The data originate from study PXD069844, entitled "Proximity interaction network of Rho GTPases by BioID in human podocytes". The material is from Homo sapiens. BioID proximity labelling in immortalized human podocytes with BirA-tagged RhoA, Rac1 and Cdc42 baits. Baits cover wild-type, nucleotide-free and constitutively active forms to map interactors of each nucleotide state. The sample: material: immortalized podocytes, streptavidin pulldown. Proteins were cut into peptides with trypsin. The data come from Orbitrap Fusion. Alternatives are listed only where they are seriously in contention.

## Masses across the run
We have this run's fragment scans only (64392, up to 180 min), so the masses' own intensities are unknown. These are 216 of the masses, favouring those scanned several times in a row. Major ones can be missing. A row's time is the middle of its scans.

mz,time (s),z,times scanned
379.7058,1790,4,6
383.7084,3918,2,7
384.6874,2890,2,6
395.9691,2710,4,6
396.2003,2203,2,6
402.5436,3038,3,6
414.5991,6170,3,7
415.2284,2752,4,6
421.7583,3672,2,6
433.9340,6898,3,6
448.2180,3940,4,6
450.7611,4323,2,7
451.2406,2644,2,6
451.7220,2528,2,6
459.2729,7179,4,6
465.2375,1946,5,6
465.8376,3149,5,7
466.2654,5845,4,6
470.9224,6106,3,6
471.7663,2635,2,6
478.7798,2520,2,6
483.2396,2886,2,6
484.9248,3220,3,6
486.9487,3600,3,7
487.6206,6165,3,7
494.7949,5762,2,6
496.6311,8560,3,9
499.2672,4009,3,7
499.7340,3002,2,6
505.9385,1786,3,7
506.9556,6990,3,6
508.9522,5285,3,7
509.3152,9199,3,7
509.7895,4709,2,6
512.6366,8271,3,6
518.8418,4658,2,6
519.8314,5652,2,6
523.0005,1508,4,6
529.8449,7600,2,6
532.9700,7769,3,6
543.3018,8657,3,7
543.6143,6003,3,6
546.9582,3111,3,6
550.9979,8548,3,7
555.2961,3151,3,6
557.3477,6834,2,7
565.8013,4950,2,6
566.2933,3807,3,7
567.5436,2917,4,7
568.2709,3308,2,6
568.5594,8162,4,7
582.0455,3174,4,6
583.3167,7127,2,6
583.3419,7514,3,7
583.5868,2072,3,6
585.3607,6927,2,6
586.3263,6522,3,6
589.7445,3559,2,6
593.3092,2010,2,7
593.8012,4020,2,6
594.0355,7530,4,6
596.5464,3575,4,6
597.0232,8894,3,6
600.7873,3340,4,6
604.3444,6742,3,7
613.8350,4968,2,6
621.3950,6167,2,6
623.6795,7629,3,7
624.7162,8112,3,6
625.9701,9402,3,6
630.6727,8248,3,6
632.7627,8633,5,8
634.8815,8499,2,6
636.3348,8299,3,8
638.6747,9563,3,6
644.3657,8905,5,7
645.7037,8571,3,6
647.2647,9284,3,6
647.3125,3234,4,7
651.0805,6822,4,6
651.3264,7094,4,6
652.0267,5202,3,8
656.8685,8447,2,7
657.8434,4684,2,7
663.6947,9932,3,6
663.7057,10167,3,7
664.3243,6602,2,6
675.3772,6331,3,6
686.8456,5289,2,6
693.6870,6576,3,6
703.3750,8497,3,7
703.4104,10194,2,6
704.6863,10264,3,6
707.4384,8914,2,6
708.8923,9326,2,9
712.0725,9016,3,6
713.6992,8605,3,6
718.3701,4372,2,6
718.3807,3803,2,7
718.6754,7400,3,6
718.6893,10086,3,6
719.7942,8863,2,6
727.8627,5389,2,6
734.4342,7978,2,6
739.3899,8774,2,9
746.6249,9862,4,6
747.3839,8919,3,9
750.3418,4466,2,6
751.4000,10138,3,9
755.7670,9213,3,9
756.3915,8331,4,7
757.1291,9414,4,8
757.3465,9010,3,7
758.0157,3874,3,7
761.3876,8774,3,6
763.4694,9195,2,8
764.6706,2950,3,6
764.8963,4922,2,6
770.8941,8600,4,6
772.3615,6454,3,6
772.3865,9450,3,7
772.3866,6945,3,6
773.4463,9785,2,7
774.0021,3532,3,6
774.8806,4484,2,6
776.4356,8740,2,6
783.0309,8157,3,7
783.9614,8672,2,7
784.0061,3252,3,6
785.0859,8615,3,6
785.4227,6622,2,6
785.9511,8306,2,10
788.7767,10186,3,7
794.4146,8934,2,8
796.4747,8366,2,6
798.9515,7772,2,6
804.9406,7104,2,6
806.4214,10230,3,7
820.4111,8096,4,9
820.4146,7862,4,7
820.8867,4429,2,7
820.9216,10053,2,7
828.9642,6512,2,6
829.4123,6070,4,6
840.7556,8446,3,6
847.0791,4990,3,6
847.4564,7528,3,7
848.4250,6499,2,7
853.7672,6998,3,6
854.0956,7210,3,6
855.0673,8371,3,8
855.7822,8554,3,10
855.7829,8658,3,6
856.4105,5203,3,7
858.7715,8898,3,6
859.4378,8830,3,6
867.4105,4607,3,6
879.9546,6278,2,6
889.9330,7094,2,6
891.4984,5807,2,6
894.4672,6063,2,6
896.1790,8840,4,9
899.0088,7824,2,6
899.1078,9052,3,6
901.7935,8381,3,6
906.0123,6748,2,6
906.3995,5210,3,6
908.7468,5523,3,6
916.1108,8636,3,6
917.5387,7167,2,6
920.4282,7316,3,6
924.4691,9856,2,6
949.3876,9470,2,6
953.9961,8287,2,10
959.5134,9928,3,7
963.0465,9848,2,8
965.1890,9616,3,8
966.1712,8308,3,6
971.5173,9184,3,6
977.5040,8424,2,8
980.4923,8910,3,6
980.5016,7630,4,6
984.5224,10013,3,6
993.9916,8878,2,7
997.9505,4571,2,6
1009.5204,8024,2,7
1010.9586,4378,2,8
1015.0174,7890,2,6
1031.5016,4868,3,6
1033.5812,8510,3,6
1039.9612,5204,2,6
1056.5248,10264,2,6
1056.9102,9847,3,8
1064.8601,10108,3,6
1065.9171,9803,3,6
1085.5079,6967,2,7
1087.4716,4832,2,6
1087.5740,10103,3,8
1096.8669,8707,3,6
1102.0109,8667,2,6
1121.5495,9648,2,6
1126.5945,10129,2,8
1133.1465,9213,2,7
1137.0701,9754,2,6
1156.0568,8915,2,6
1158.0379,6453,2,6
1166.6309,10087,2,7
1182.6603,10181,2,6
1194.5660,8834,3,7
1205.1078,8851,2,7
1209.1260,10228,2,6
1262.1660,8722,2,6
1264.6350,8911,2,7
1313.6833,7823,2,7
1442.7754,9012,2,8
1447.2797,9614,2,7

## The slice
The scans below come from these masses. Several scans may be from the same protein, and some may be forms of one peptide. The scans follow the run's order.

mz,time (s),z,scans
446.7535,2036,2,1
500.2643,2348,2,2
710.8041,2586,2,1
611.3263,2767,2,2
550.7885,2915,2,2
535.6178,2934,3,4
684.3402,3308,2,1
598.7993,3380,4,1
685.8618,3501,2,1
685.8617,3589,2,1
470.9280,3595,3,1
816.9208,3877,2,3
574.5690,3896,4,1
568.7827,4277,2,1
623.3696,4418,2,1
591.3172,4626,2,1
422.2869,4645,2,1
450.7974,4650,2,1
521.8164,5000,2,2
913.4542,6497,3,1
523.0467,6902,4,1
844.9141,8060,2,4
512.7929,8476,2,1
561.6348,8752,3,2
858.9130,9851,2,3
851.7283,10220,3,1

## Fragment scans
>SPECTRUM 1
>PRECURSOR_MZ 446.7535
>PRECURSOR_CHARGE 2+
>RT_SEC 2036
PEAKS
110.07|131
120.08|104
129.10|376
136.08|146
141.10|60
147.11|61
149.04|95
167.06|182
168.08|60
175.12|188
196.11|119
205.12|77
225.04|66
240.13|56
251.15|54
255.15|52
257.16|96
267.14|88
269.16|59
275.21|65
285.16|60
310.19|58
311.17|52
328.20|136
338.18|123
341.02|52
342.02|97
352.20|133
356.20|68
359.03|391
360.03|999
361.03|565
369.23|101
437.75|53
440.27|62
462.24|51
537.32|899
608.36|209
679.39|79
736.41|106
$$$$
Likeliest peptide: (fo)-KGAAPAPPR [0.85]
Source protein: Treacle protein (TCOF1, Q13428)
Ions assigned: 175.12 y1, 369.23 y3, 440.27 y4, 537.32 y5, 269.16 y5++, 608.36 y6, 679.39 y7, 736.41 y8, 285.16 b3, 356.20 b4, 311.17 b7++, 255.15 y2-NH3, 352.20 y3-NH3, 196.11 b2-H2O, 267.14 b3-H2O, 338.18 b4-H2O, 129.10 a1, 257.16 a3, 328.20 a4, 437.75 precursor-H2O++, 240.13 int. AAP

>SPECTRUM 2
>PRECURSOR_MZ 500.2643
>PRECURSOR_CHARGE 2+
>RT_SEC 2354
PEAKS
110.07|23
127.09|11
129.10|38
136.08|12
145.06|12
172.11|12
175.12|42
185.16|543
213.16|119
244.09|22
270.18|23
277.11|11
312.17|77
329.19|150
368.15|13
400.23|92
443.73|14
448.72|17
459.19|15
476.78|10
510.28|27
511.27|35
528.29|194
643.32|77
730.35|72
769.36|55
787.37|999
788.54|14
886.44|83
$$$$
Likeliest peptide: LVGSDQAPGR [0.99]
Source protein: Rab-like protein 6 (RABL6, Q3YEC7)
Ions assigned: 175.12 y1, 329.19 y3, 400.23 y4, 528.29 y5, 643.32 y6, 730.35 y7, 787.37 y8, 886.44 y9, 443.73 y9++, 213.16 b2, 270.18 b3, 312.17 y3-NH3, 511.27 y5-NH3, 769.36 y8-H2O, 185.16 a2, 145.06 int. GS, 244.09 int. DQ

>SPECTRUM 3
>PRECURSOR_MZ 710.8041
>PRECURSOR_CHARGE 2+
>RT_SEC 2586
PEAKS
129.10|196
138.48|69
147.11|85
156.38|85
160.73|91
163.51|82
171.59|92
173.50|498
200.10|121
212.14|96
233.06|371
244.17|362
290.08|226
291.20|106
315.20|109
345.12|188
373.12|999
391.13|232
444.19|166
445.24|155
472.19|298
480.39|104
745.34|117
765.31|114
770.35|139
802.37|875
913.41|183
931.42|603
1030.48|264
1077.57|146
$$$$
Likeliest peptide: (fo)-GM(ox)GTVEGGDQSNPK [0.90]
Source protein: Treacle protein (TCOF1, Q13428)
Ions assigned: 147.11 y1, 244.17 y2, 445.24 y4, 745.34 y7, 802.37 y8, 931.42 y9, 1030.48 y10, 233.06 b2, 290.08 b3, 391.13 b4, 129.10 y1-H2O, 913.41 y9-H2O, 373.12 b4-H2O, 472.19 b5-H2O

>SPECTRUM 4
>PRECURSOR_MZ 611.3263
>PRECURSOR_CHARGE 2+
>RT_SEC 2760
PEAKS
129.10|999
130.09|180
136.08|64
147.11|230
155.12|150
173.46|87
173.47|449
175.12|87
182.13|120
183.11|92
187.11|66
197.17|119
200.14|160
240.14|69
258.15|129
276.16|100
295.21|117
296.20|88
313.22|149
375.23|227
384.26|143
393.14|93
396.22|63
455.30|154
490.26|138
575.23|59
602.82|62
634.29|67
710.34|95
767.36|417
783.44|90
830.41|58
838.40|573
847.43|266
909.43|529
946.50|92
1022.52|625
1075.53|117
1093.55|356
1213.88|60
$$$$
Likeliest peptide: KALAAGGYDVEK [0.99]
Source protein: Histone H1.5 (H1-5, P16401)
Ions assigned: 147.11 y1, 276.16 y2, 375.23 y3, 490.26 y4, 710.34 y6, 767.36 y7, 838.40 y8, 909.43 y9, 1022.52 y10, 1093.55 y11, 200.14 b2, 313.22 b3, 384.26 b4, 455.30 b5, 847.43 b9, 946.50 b10, 129.10 y1-H2O, 130.09 y1-NH3, 258.15 y2-H2O, 182.13 b2-H2O, 183.11 b2-NH3, 295.21 b3-H2O, 296.20 b3-NH3, 830.41 b9-NH3, 602.82 precursor-NH3++, 136.08 immonium Y

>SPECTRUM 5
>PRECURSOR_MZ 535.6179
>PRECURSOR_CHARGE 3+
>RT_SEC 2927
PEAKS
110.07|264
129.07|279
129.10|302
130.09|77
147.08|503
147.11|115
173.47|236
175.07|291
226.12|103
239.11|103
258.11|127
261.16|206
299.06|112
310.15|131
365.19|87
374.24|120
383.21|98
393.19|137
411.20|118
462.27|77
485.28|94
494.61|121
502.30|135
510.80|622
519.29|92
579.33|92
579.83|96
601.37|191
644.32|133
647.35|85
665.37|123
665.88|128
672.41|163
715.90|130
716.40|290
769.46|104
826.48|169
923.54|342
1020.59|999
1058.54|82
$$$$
Likeliest peptide: SSTATHPPGPAVQLNK [0.99]
Source protein: Ribosomal RNA processing protein 1 homolog B (RRP1B, Q14684)
Ions assigned: 147.11 y1, 261.16 y2, 374.24 y3, 502.30 y4, 601.37 y5, 672.41 y6, 769.46 y7, 826.48 y8, 923.54 y9, 462.27 y9++, 1020.59 y10, 510.80 y10++, 579.33 y11++, 665.37 y13++, 715.90 y14++, 175.07 b2, 129.10 y1-H2O, 130.09 y1-NH3, 258.11 b3-H2O, 147.08 a2, 226.12 int. GPA, 239.11 int. TH, 310.15 int. ATH, 411.20 int. TATH, 519.29 int. PPGPAV, 110.07 immonium H, 579.83 y11++ 13C, 665.88 y13++ 13C

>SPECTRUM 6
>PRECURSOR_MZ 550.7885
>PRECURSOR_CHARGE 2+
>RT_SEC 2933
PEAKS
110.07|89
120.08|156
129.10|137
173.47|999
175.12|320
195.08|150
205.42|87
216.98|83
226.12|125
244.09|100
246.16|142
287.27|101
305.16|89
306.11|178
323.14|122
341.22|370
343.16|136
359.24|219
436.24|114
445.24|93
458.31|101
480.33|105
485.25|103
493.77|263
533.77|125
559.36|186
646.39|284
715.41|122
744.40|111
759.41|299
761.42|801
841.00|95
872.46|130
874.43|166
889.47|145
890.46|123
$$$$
Likeliest peptide: NPQN(deam)STVLAR [0.99]
Source protein: Treacle protein (TCOF1, Q13428)
Ions assigned: 175.12 y1, 246.16 y2, 359.24 y3, 458.31 y4, 559.36 y5, 646.39 y6, 761.42 y7, 889.47 y8, 445.24 y8++, 493.77 y9++, 872.46 y8-NH3, 436.24 y8-H2O++, 485.25 y9-NH3++, 195.08 b2-NH3, 323.14 b3-NH3, 226.12 int. PQ, 244.09 int. QN(deam)

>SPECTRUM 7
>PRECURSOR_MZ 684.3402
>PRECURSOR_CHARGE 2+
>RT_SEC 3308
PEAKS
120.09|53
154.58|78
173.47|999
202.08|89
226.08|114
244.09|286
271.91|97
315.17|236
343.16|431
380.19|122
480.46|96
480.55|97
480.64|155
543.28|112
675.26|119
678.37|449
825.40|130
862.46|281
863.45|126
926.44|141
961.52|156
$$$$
Likeliest peptide: (fo)-TNVVTM(ox)PTAHPR [0.40]
Source protein: Treacle protein (TCOF1, Q13428), if the peptide is right
Ions assigned: 678.37 y6, 825.40 y7, 926.44 y8, 244.09 b2, 343.16 b3, 543.28 b5, 862.46 y8-CH4SO, 961.52 y9-CH4SO, 226.08 b2-H2O, 315.17 a3

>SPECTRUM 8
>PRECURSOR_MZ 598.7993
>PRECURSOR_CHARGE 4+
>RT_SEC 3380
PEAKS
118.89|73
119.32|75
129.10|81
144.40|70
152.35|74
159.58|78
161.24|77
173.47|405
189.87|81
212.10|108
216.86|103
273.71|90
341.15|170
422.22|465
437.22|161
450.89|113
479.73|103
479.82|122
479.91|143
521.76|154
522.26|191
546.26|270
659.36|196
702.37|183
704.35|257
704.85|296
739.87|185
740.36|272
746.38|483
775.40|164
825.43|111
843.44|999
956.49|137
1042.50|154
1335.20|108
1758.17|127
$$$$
Likeliest peptide: K(cm)HHLQPENPGPGGAAPSLEQNR [0.30]
Source protein: Ribosomal RNA processing protein 1 homolog B (RRP1B, Q14684), if the peptide is right
Ions assigned: 546.26 y4, 659.36 y5, 746.38 y6, 843.44 y7, 422.22 y7++, 702.37 b5, 1042.50 b8, 521.76 b8++, 450.89 b12+++, 704.35 b13++, 739.87 b14++, 775.40 b15++, 825.43 y7-H2O, 212.10 int. NP, 341.15 int. PEN, 437.22 int. PGPGGA, 522.26 b8++ 13C, 704.85 b13++ 13C, 740.36 b14++ 13C

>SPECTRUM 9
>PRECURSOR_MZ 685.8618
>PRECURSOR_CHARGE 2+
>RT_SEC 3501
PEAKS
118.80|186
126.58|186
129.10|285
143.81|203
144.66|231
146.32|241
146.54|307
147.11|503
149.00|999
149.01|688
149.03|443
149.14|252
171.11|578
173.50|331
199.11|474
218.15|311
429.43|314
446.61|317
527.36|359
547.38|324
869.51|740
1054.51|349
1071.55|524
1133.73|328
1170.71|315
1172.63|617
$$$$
Likeliest peptide: TPTS(fo)SPASSPLVAK [0.40]; or TPTSS(fo)PASSPLVAK [0.40]; or TPT(fo)SSPASSPLVAK [0.10]
The doubt is over which residue is modified.
Source protein: Ribosomal RNA processing protein 1 homolog B (RRP1B, Q14684)
Ions assigned for the leading candidate: 147.11 y1, 218.15 y2, 527.36 y5, 869.51 y9, 1071.55 y11, 1172.63 y12, 199.11 b2, 1054.51 b11, 129.10 y1-H2O, 171.11 a2

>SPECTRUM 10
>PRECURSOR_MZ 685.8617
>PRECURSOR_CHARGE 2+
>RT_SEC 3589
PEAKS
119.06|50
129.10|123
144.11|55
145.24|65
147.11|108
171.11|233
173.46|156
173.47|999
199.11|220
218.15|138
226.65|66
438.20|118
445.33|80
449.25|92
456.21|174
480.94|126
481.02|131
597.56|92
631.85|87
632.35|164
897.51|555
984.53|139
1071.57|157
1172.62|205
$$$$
Likeliest peptide: TPTSSPASS(fo)PLVAK [0.20]; or TPTSSPAS(fo)SPLVAK [0.20]
The doubt is over which residue is modified.
Source protein: Ribosomal RNA processing protein 1 homolog B (RRP1B, Q14684), if the peptide is right
Ions assigned for the leading candidate: 147.11 y1, 218.15 y2, 897.51 y9, 449.25 y9++, 984.53 y10, 1071.57 y11, 1172.62 y12, 199.11 b2, 129.10 y1-H2O, 456.21 b5-H2O, 171.11 a2

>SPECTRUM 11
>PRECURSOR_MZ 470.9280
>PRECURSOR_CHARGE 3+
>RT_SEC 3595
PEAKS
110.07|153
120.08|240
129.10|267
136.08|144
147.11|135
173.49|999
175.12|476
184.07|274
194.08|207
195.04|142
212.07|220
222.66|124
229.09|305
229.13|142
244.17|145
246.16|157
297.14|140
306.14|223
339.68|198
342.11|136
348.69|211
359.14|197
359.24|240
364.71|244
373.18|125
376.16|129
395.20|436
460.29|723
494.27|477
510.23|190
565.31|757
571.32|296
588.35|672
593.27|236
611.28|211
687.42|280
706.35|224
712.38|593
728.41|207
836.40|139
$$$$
Likeliest peptide: (fo)-TKDHTLVQTIAR [0.85]
Source protein: Ribosomal RNA processing protein 1 homolog B (RRP1B, Q14684)
Ions assigned: 175.12 y1, 246.16 y2, 359.24 y3, 460.29 y4, 588.35 y5, 687.42 y6, 373.18 b3, 510.23 b4, 611.28 b5, 306.14 b5++, 229.13 y2-NH3, 571.32 y5-NH3, 593.27 b5-H2O, 297.14 b5-H2O++, 706.35 b6-H2O, 110.07 immonium H

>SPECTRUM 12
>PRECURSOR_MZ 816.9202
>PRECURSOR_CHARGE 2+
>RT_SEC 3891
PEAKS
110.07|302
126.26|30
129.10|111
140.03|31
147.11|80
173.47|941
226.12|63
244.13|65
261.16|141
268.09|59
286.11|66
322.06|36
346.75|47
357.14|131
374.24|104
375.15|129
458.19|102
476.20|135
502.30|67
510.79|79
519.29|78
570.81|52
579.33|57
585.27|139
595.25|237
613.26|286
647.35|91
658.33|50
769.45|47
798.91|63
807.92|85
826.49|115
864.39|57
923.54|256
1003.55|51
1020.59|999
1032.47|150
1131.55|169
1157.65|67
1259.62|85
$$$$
Compared with scan 5, the neutral mass is about 27.99 Da heavier. The peaks in common include scan 5's y3, y4, y7, y8, y9, y10, y10++ and y11++.
Likeliest peptide: (fo)-SSTATHPPGPAVQLNK [0.65]; or SS(fo)TATHPPGPAVQLNK [0.10]; or S(fo)STATHPPGPAVQLNK [0.10]
The doubt is over which residue is modified.
Source protein: Ribosomal RNA processing protein 1 homolog B (RRP1B, Q14684)
Ions assigned for the leading candidate: 147.11 y1, 261.16 y2, 374.24 y3, 502.30 y4, 769.45 y7, 826.49 y8, 923.54 y9, 1020.59 y10, 510.79 y10++, 1157.65 y11, 579.33 y11++, 375.15 b4, 476.20 b5, 613.26 b6, 864.39 b9, 1032.47 b11, 1131.55 b12, 1259.62 b13, 129.10 y1-H2O, 244.13 y2-NH3, 1003.55 y10-NH3, 570.81 y11-NH3++, 286.11 b3-H2O, 357.14 b4-H2O, 458.19 b5-H2O, 595.25 b6-H2O, 585.27 a6, 807.92 precursor-H2O++, 226.12 int. GPA, 519.29 int. PPGPAV, 110.07 immonium H

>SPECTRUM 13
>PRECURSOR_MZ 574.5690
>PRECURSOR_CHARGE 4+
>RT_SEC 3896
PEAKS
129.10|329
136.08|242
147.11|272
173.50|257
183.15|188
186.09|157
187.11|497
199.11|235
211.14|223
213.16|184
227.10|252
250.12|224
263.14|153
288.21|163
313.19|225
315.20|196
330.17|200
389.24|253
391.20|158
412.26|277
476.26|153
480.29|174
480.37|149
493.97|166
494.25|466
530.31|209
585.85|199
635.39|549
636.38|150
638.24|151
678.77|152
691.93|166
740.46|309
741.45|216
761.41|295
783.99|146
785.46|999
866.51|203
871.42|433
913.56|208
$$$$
Likeliest peptide: TPTSSPASSPLVAK(cm)KPLTTTPR [0.35]
Source protein: Ribosomal RNA processing protein 1 homolog B (RRP1B, Q14684), if the peptide is right
Ions assigned: 785.46 y7, 913.56 y8, 585.85 y10++, 635.39 y11++, 691.93 y12++, 740.46 y13++, 493.97 y13+++, 199.11 b2, 412.26 int. K(cm)KP

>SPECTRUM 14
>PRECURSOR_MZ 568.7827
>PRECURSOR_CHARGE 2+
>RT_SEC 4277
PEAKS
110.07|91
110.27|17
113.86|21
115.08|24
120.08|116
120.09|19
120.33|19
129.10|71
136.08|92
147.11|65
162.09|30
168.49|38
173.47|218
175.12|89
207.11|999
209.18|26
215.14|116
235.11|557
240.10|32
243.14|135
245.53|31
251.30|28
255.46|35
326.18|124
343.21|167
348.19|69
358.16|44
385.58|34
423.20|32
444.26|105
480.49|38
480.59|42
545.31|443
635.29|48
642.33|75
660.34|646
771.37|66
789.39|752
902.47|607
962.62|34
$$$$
Likeliest peptide: SFLEDTTPAR [0.99]
Source protein: Rab-like protein 6 (RABL6, Q3YEC7)
Ions assigned: 175.12 y1, 343.21 y3, 444.26 y4, 545.31 y5, 660.34 y6, 789.39 y7, 902.47 y8, 235.11 b2, 348.19 b3, 326.18 y3-NH3, 642.33 y6-H2O, 771.37 y7-H2O, 207.11 a2, 215.14 int. LE-CO, 243.14 int. LE, 358.16 int. LED, 120.08 immonium F

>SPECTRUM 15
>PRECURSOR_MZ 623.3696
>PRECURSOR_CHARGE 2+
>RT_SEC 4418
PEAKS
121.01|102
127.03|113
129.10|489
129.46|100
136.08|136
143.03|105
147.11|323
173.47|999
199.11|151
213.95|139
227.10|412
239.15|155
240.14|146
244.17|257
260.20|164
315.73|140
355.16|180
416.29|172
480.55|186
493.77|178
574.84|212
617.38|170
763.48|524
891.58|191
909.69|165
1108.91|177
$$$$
Likeliest peptide: PEQKPLHGVLK [0.99]
Source protein: Ribosomal RNA processing protein 1 homolog B (RRP1B, Q14684)
Ions assigned: 147.11 y1, 260.20 y2, 763.48 y7, 891.58 y8, 574.84 y10++, 227.10 b2, 355.16 b3, 493.77 b9++, 129.10 y1-H2O, 199.11 a2, 617.38 int. PLHGVL

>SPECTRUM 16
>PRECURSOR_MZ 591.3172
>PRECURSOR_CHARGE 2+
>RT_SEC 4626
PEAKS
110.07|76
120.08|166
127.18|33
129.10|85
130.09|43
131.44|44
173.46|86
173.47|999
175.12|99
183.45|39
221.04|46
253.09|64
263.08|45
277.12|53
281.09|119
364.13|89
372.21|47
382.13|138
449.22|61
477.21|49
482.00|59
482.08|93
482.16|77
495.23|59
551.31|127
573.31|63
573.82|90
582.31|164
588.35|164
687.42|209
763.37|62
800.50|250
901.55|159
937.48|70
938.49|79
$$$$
Compared with scan 11, the neutral mass is about 229.14 Da lighter. Shared peaks include scan 11's y1, y5 and y6. Moved by the same mass: that scan's b4 to 281.09 (b2 here), b5 to 382.13 (b3 here).
Likeliest peptide: (fo)-DHTLVQTIAR [0.85]
Source protein: Ribosomal RNA processing protein 1 homolog B (RRP1B, Q14684)
Ions assigned: 175.12 y1, 588.35 y5, 687.42 y6, 800.50 y7, 901.55 y8, 281.09 b2, 382.13 b3, 495.23 b4, 263.08 b2-H2O, 364.13 b3-H2O, 477.21 b4-H2O, 253.09 a2, 582.31 precursor-H2O++, 110.07 immonium H

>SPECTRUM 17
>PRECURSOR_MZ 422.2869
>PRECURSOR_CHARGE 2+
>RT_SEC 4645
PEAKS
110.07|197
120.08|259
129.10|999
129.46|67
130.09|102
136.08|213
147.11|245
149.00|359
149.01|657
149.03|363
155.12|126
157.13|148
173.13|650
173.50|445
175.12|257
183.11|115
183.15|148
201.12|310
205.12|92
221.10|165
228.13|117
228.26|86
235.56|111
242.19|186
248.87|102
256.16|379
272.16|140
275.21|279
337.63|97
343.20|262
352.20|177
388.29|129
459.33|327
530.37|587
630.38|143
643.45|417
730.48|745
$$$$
Likeliest peptide: LSLAALKK [0.99]
Source protein: Histone H1.5 (H1-5, P16401)
Ions assigned: 147.11 y1, 275.21 y2, 388.29 y3, 459.33 y4, 530.37 y5, 643.45 y6, 730.48 y7, 201.12 b2, 129.10 y1-H2O, 130.09 y1-NH3, 183.11 b2-H2O, 173.13 a2, 256.16 int. LAA, 272.16 int. SLA, 343.20 int. SLAA

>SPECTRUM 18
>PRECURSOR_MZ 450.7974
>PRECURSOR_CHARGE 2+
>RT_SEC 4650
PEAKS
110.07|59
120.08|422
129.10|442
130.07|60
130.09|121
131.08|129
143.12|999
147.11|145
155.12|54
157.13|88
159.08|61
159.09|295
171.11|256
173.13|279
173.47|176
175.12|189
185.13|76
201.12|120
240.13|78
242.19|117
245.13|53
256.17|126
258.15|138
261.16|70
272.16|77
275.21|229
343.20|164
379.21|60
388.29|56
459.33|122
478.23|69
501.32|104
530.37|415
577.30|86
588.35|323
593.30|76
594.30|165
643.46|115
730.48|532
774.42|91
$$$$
Against scan 17, this peptide measures about 57.02 Da heavier. Recurring here: that scan's y1, y2, y3, y4, y5, y6 and y7. Shifted by that mass: that scan's b2 to 258.15 (b3 here).
Likeliest peptide: GLSLAALKK [0.99]
Source protein: Histone H1.5 (H1-5, P16401)
Ions assigned: 147.11 y1, 275.21 y2, 388.29 y3, 459.33 y4, 530.37 y5, 643.46 y6, 730.48 y7, 171.11 b2, 258.15 b3, 129.10 y1-H2O, 130.09 y1-NH3, 240.13 b3-H2O, 143.12 a2, 157.13 int. LA-CO, 173.13 int. LS-CO, 185.13 int. LA, 201.12 int. LS, 242.19 int. LK, 256.17 int. LAA, 272.16 int. SLA, 343.20 int. SLAA

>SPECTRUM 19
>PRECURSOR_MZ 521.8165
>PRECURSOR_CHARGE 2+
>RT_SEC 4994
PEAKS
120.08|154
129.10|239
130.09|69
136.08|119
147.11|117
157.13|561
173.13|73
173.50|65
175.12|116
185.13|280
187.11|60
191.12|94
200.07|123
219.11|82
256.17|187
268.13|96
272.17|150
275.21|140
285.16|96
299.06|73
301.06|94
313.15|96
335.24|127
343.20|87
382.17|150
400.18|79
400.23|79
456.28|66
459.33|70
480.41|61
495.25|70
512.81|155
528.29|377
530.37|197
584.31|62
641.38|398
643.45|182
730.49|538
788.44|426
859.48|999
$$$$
Relative to scan 18, this peptide measures about 142.04 Da heavier. The peaks in common include that scan's y1, y2, y4, y5, y6 and y7. Shifted by that mass: scan 18's b2 to 313.15 (b3 here), b3 to 400.18 (b4 here).
Likeliest peptide: (fo)-NGLSLAALKK [0.85]
Source protein: Histone H1.5 (H1-5, P16401)
Ions assigned: 147.11 y1, 275.21 y2, 459.33 y4, 530.37 y5, 643.45 y6, 730.49 y7, 200.07 b2, 313.15 b3, 400.18 b4, 584.31 b6, 129.10 y1-H2O, 130.09 y1-NH3, 382.17 b4-H2O, 495.25 b5-H2O, 285.16 a3, 512.81 precursor-H2O++, 256.17 int. LAA, 343.20 int. SLAA

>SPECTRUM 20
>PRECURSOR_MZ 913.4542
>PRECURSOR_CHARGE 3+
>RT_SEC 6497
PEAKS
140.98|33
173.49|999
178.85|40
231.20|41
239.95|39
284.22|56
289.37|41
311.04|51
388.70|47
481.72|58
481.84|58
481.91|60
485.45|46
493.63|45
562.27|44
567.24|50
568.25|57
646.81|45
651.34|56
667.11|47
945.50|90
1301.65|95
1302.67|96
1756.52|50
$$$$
Likeliest peptide: (pyro)-QEGPATQVDSAVGTLPATSPQSTSVQAK [0.60]
Source protein: a variant or close relative of Treacle protein (TCOF1, Q13428), if the peptide is right
Ions assigned: 945.50 y9, 1301.65 y13, 651.34 y13++, 567.24 b6

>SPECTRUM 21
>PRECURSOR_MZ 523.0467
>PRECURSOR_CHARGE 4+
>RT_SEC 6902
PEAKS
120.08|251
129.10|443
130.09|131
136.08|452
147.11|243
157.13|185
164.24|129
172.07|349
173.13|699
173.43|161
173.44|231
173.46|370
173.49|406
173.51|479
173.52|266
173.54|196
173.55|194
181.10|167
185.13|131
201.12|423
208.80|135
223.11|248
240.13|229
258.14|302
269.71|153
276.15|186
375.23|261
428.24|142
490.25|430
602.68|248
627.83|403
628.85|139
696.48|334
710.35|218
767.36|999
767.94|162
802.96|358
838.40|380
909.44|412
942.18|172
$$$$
Against scan 4, the neutral mass is about 867.52 Da heavier. The peaks in common include that scan's y1, y2, y3, y4, y6, y7, y8 and y9.
Likeliest peptide: NGLSLAALKKALAAGGYDVEK [0.99]
Source protein: Histone H1.5 (H1-5, P16401)
Ions assigned: 147.11 y1, 276.15 y2, 375.23 y3, 490.25 y4, 710.35 y6, 767.36 y7, 838.40 y8, 909.44 y9, 802.96 y16++, 172.07 b2, 129.10 y1-H2O, 130.09 y1-NH3, 258.14 y2-H2O, 136.08 immonium Y

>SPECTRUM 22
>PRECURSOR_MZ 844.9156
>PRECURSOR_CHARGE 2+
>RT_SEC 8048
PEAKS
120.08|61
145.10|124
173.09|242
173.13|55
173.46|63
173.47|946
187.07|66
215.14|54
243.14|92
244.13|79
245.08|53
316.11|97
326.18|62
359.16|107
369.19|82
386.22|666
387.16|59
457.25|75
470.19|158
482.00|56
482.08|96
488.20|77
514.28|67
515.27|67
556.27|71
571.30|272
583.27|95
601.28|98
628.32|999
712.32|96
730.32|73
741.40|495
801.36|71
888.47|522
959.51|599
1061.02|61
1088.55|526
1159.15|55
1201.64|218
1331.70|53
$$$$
Likeliest peptide: TAADELEAFLGGGAPGGR [0.99]
Source protein: Rab-like protein 6 (RABL6, Q3YEC7)
Ions assigned: 386.22 y4, 457.25 y5, 571.30 y7, 628.32 y8, 741.40 y9, 888.47 y10, 959.51 y11, 1088.55 y12, 1201.64 y13, 173.09 b2, 244.13 b3, 359.16 b4, 488.20 b5, 601.28 b6, 801.36 b8, 369.19 y4-NH3, 470.19 b5-H2O, 583.27 b6-H2O, 712.32 b7-H2O, 145.10 a2, 187.07 int. AD, 215.14 int. EL-CO, 243.14 int. EL, 245.08 int. DE, 316.11 int. ADE, 120.08 immonium F

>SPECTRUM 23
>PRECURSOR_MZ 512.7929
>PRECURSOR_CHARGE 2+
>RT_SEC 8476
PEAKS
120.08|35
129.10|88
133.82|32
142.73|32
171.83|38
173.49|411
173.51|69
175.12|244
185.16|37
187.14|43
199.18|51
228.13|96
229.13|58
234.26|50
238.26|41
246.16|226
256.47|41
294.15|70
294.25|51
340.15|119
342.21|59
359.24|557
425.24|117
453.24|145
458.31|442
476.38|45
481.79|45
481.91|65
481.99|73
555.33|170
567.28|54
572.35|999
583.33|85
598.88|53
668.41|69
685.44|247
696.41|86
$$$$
Likeliest peptide: (pyro)-QDLLNVLAR [0.99]
Source protein: PAT complex subunit CCDC47 (CCDC47, Q96A33)
Ions assigned: 175.12 y1, 246.16 y2, 359.24 y3, 458.31 y4, 572.35 y5, 685.44 y6, 340.15 b3, 453.24 b4, 567.28 b5, 229.13 y2-NH3, 342.21 y3-NH3, 555.33 y5-NH3, 668.41 y6-NH3, 425.24 a4, 228.13 int. LN

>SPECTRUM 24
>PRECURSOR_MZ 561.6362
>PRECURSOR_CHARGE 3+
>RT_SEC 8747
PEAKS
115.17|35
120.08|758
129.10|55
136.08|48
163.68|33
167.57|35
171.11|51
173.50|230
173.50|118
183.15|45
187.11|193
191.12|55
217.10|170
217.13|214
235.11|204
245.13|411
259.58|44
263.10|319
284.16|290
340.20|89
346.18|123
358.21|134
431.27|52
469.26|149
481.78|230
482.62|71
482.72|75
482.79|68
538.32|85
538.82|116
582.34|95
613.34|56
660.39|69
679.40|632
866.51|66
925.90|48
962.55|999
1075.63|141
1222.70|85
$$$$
Likeliest peptide: FDTPFLPK(cm)PLFFR [0.75]
Source protein: Ribosomal RNA processing protein 1 homolog B (RRP1B, Q14684), if the peptide is right
Ions assigned: 469.26 y3, 582.34 y4, 679.40 y5, 340.20 y5++, 962.55 y7, 481.78 y7++, 1075.63 y8, 538.32 y8++, 1222.70 y9, 660.39 y10++, 263.10 b2, 235.11 a2, 217.13 int. PF-CO, 245.13 int. PF, 284.16 int. PK(cm), 346.18 int. TPF, 358.21 int. PFL, 120.08 immonium F

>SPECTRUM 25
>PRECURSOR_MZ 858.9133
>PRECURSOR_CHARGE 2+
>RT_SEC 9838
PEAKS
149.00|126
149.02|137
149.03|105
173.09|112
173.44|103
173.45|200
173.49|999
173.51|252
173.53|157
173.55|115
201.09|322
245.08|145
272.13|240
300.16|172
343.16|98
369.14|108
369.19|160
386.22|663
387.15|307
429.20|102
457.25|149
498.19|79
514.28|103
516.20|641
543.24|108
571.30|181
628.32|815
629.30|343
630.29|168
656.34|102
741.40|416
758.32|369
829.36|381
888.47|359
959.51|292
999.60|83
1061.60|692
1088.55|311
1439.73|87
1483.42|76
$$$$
Compared with scan 22, this peptide measures about 28.00 Da heavier. Shared peaks include that scan's y4, y5, y7, y8, y9, y10, y11 and y12. Moved by the same mass: scan 22's b2 to 201.09, b3 to 272.13, b4 to 387.15, b5 to 516.20, b8 to 829.36.
Likeliest peptide: (fo)-TAADELEAFLGGGAPGGR [0.85]
Source protein: Rab-like protein 6 (RABL6, Q3YEC7)
Ions assigned: 386.22 y4, 457.25 y5, 514.28 y6, 571.30 y7, 628.32 y8, 741.40 y9, 888.47 y10, 959.51 y11, 1088.55 y12, 201.09 b2, 272.13 b3, 387.15 b4, 516.20 b5, 758.32 b7, 829.36 b8, 369.19 y4-NH3, 369.14 b4-H2O, 498.19 b5-H2O, 173.09 a2, 245.08 int. DE, 429.20 int. ADEL

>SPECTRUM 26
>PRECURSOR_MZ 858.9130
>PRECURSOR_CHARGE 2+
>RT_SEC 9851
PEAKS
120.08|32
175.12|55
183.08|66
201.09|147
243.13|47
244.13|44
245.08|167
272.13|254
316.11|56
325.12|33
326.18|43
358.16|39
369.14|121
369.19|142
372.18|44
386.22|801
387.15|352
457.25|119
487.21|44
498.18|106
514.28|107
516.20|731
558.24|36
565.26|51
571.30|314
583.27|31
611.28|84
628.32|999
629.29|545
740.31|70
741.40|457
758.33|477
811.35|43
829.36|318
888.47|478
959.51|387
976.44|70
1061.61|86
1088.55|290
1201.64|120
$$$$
The same precursor as scan 25 and at about the same time. Shared peaks include scan 25's y5, y6, y7, y8, y9, y10, y11 and y12.
Likeliest peptide: (fo)-TAADELEAFLGGGAPGGR [0.90]
Source protein: Rab-like protein 6 (RABL6, Q3YEC7)
Ions assigned: 175.12 y1, 386.22 y4, 457.25 y5, 514.28 y6, 571.30 y7, 628.32 y8, 741.40 y9, 888.47 y10, 959.51 y11, 1088.55 y12, 1201.64 y13, 201.09 b2, 272.13 b3, 387.15 b4, 516.20 b5, 758.33 b7, 829.36 b8, 976.44 b9, 369.19 y4-NH3, 183.08 b2-H2O, 369.14 b4-H2O, 498.18 b5-H2O, 740.31 b7-H2O, 811.35 b8-H2O, 244.13 a3, 243.13 int. EL, 245.08 int. DE, 316.11 int. ADE, 358.16 int. DEL, 372.18 int. ELE, 487.21 int. DELE, 120.08 immonium F

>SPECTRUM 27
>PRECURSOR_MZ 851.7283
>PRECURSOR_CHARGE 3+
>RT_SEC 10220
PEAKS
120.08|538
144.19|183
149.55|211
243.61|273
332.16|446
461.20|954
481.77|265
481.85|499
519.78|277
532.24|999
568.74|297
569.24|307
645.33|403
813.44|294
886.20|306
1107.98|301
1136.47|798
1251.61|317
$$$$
Likeliest peptide: (fo)-GVFEAIVDQSPFVPEETM(ox)EEQK [0.40]
Source protein: Ribosomal RNA processing protein 1 homolog B (RRP1B, Q14684), if the peptide is right
Ions assigned: 1136.47 y9, 568.74 y9++, 332.16 b3, 461.20 b4, 532.24 b5, 645.33 b6, 120.08 immonium F, 569.24 y9++ 13C

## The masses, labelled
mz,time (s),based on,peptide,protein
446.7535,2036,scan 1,(fo)-KGAAPAPPR,TCOF1
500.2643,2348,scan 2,LVGSDQAPGR,RABL6
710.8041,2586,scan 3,(fo)-GM(ox)GTVEGGDQSNPK,TCOF1
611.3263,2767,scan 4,KALAAGGYDVEK,H1-5
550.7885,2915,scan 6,NPQN(deam)STVLAR,TCOF1
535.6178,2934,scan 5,SSTATHPPGPAVQLNK,RRP1B
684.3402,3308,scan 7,(fo)-TNVVTM(ox)PTAHPR (only a guess),"TCOF1, if the peptide is right"
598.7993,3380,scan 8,K(cm)HHLQPENPGPGGAAPSLEQNR (only a guess),"RRP1B, if the peptide is right"
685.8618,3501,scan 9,TPTS(fo)SPASSPLVAK (site uncertain),RRP1B
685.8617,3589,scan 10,TPTSSPASS(fo)PLVAK (only a guess),"RRP1B, if the peptide is right"
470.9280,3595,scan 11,(fo)-TKDHTLVQTIAR,RRP1B
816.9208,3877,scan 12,(fo)-SSTATHPPGPAVQLNK (site uncertain),RRP1B
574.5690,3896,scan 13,TPTSSPASSPLVAK(cm)KPLTTTPR (only a guess),"RRP1B, if the peptide is right"
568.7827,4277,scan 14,SFLEDTTPAR,RABL6
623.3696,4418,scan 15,PEQKPLHGVLK,RRP1B
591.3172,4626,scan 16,(fo)-DHTLVQTIAR,RRP1B
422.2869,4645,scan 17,LSLAALKK,H1-5
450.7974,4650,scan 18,GLSLAALKK,H1-5
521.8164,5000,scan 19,(fo)-NGLSLAALKK,H1-5
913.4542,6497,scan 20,(pyro)-QEGPATQVDSAVGTLPATSPQSTSVQAK (uncertain),"a variant or close relative of TCOF1, if the peptide is right"
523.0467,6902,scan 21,NGLSLAALKKALAAGGYDVEK,H1-5
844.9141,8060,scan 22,TAADELEAFLGGGAPGGR,RABL6
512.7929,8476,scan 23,(pyro)-QDLLNVLAR,CCDC47
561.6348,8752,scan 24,FDTPFLPK(cm)PLFFR (uncertain),"RRP1B, if the peptide is right"
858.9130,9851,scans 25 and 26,(fo)-TAADELEAFLGGGAPGGR,RABL6
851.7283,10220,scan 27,(fo)-GVFEAIVDQSPFVPEETM(ox)EEQK (only a guess),"RRP1B, if the peptide is right"

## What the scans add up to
- Scans 1, 3 and 6: 3 peptides of Treacle protein (TCOF1, Q13428). These scans cover residues 449-457, 833-842 and 1424-1437 of its 1488 residues. Scans 7 and 20 may belong here too.
- Scans 2, 14, 22, 25 and 26: 3 peptides of Rab-like protein 6 (RABL6, Q3YEC7). These scans cover residues 8-17, 402-411 and 702-719 of its 729 residues.
- Scans 4, 17, 18, 19 and 21: 5 peptides of Histone H1.5 (H1-5, P16401). These scans cover residues 58-78 of its 226 residues.
- Scans 5, 9, 11, 12, 15 and 16: 5 peptides of Ribosomal RNA processing protein 1 homolog B (RRP1B, Q14684). These scans cover residues 203-214, 661-676 and 717-741 of its 758 residues. Scans 8, 10, 13, 24 and 27 may belong here too.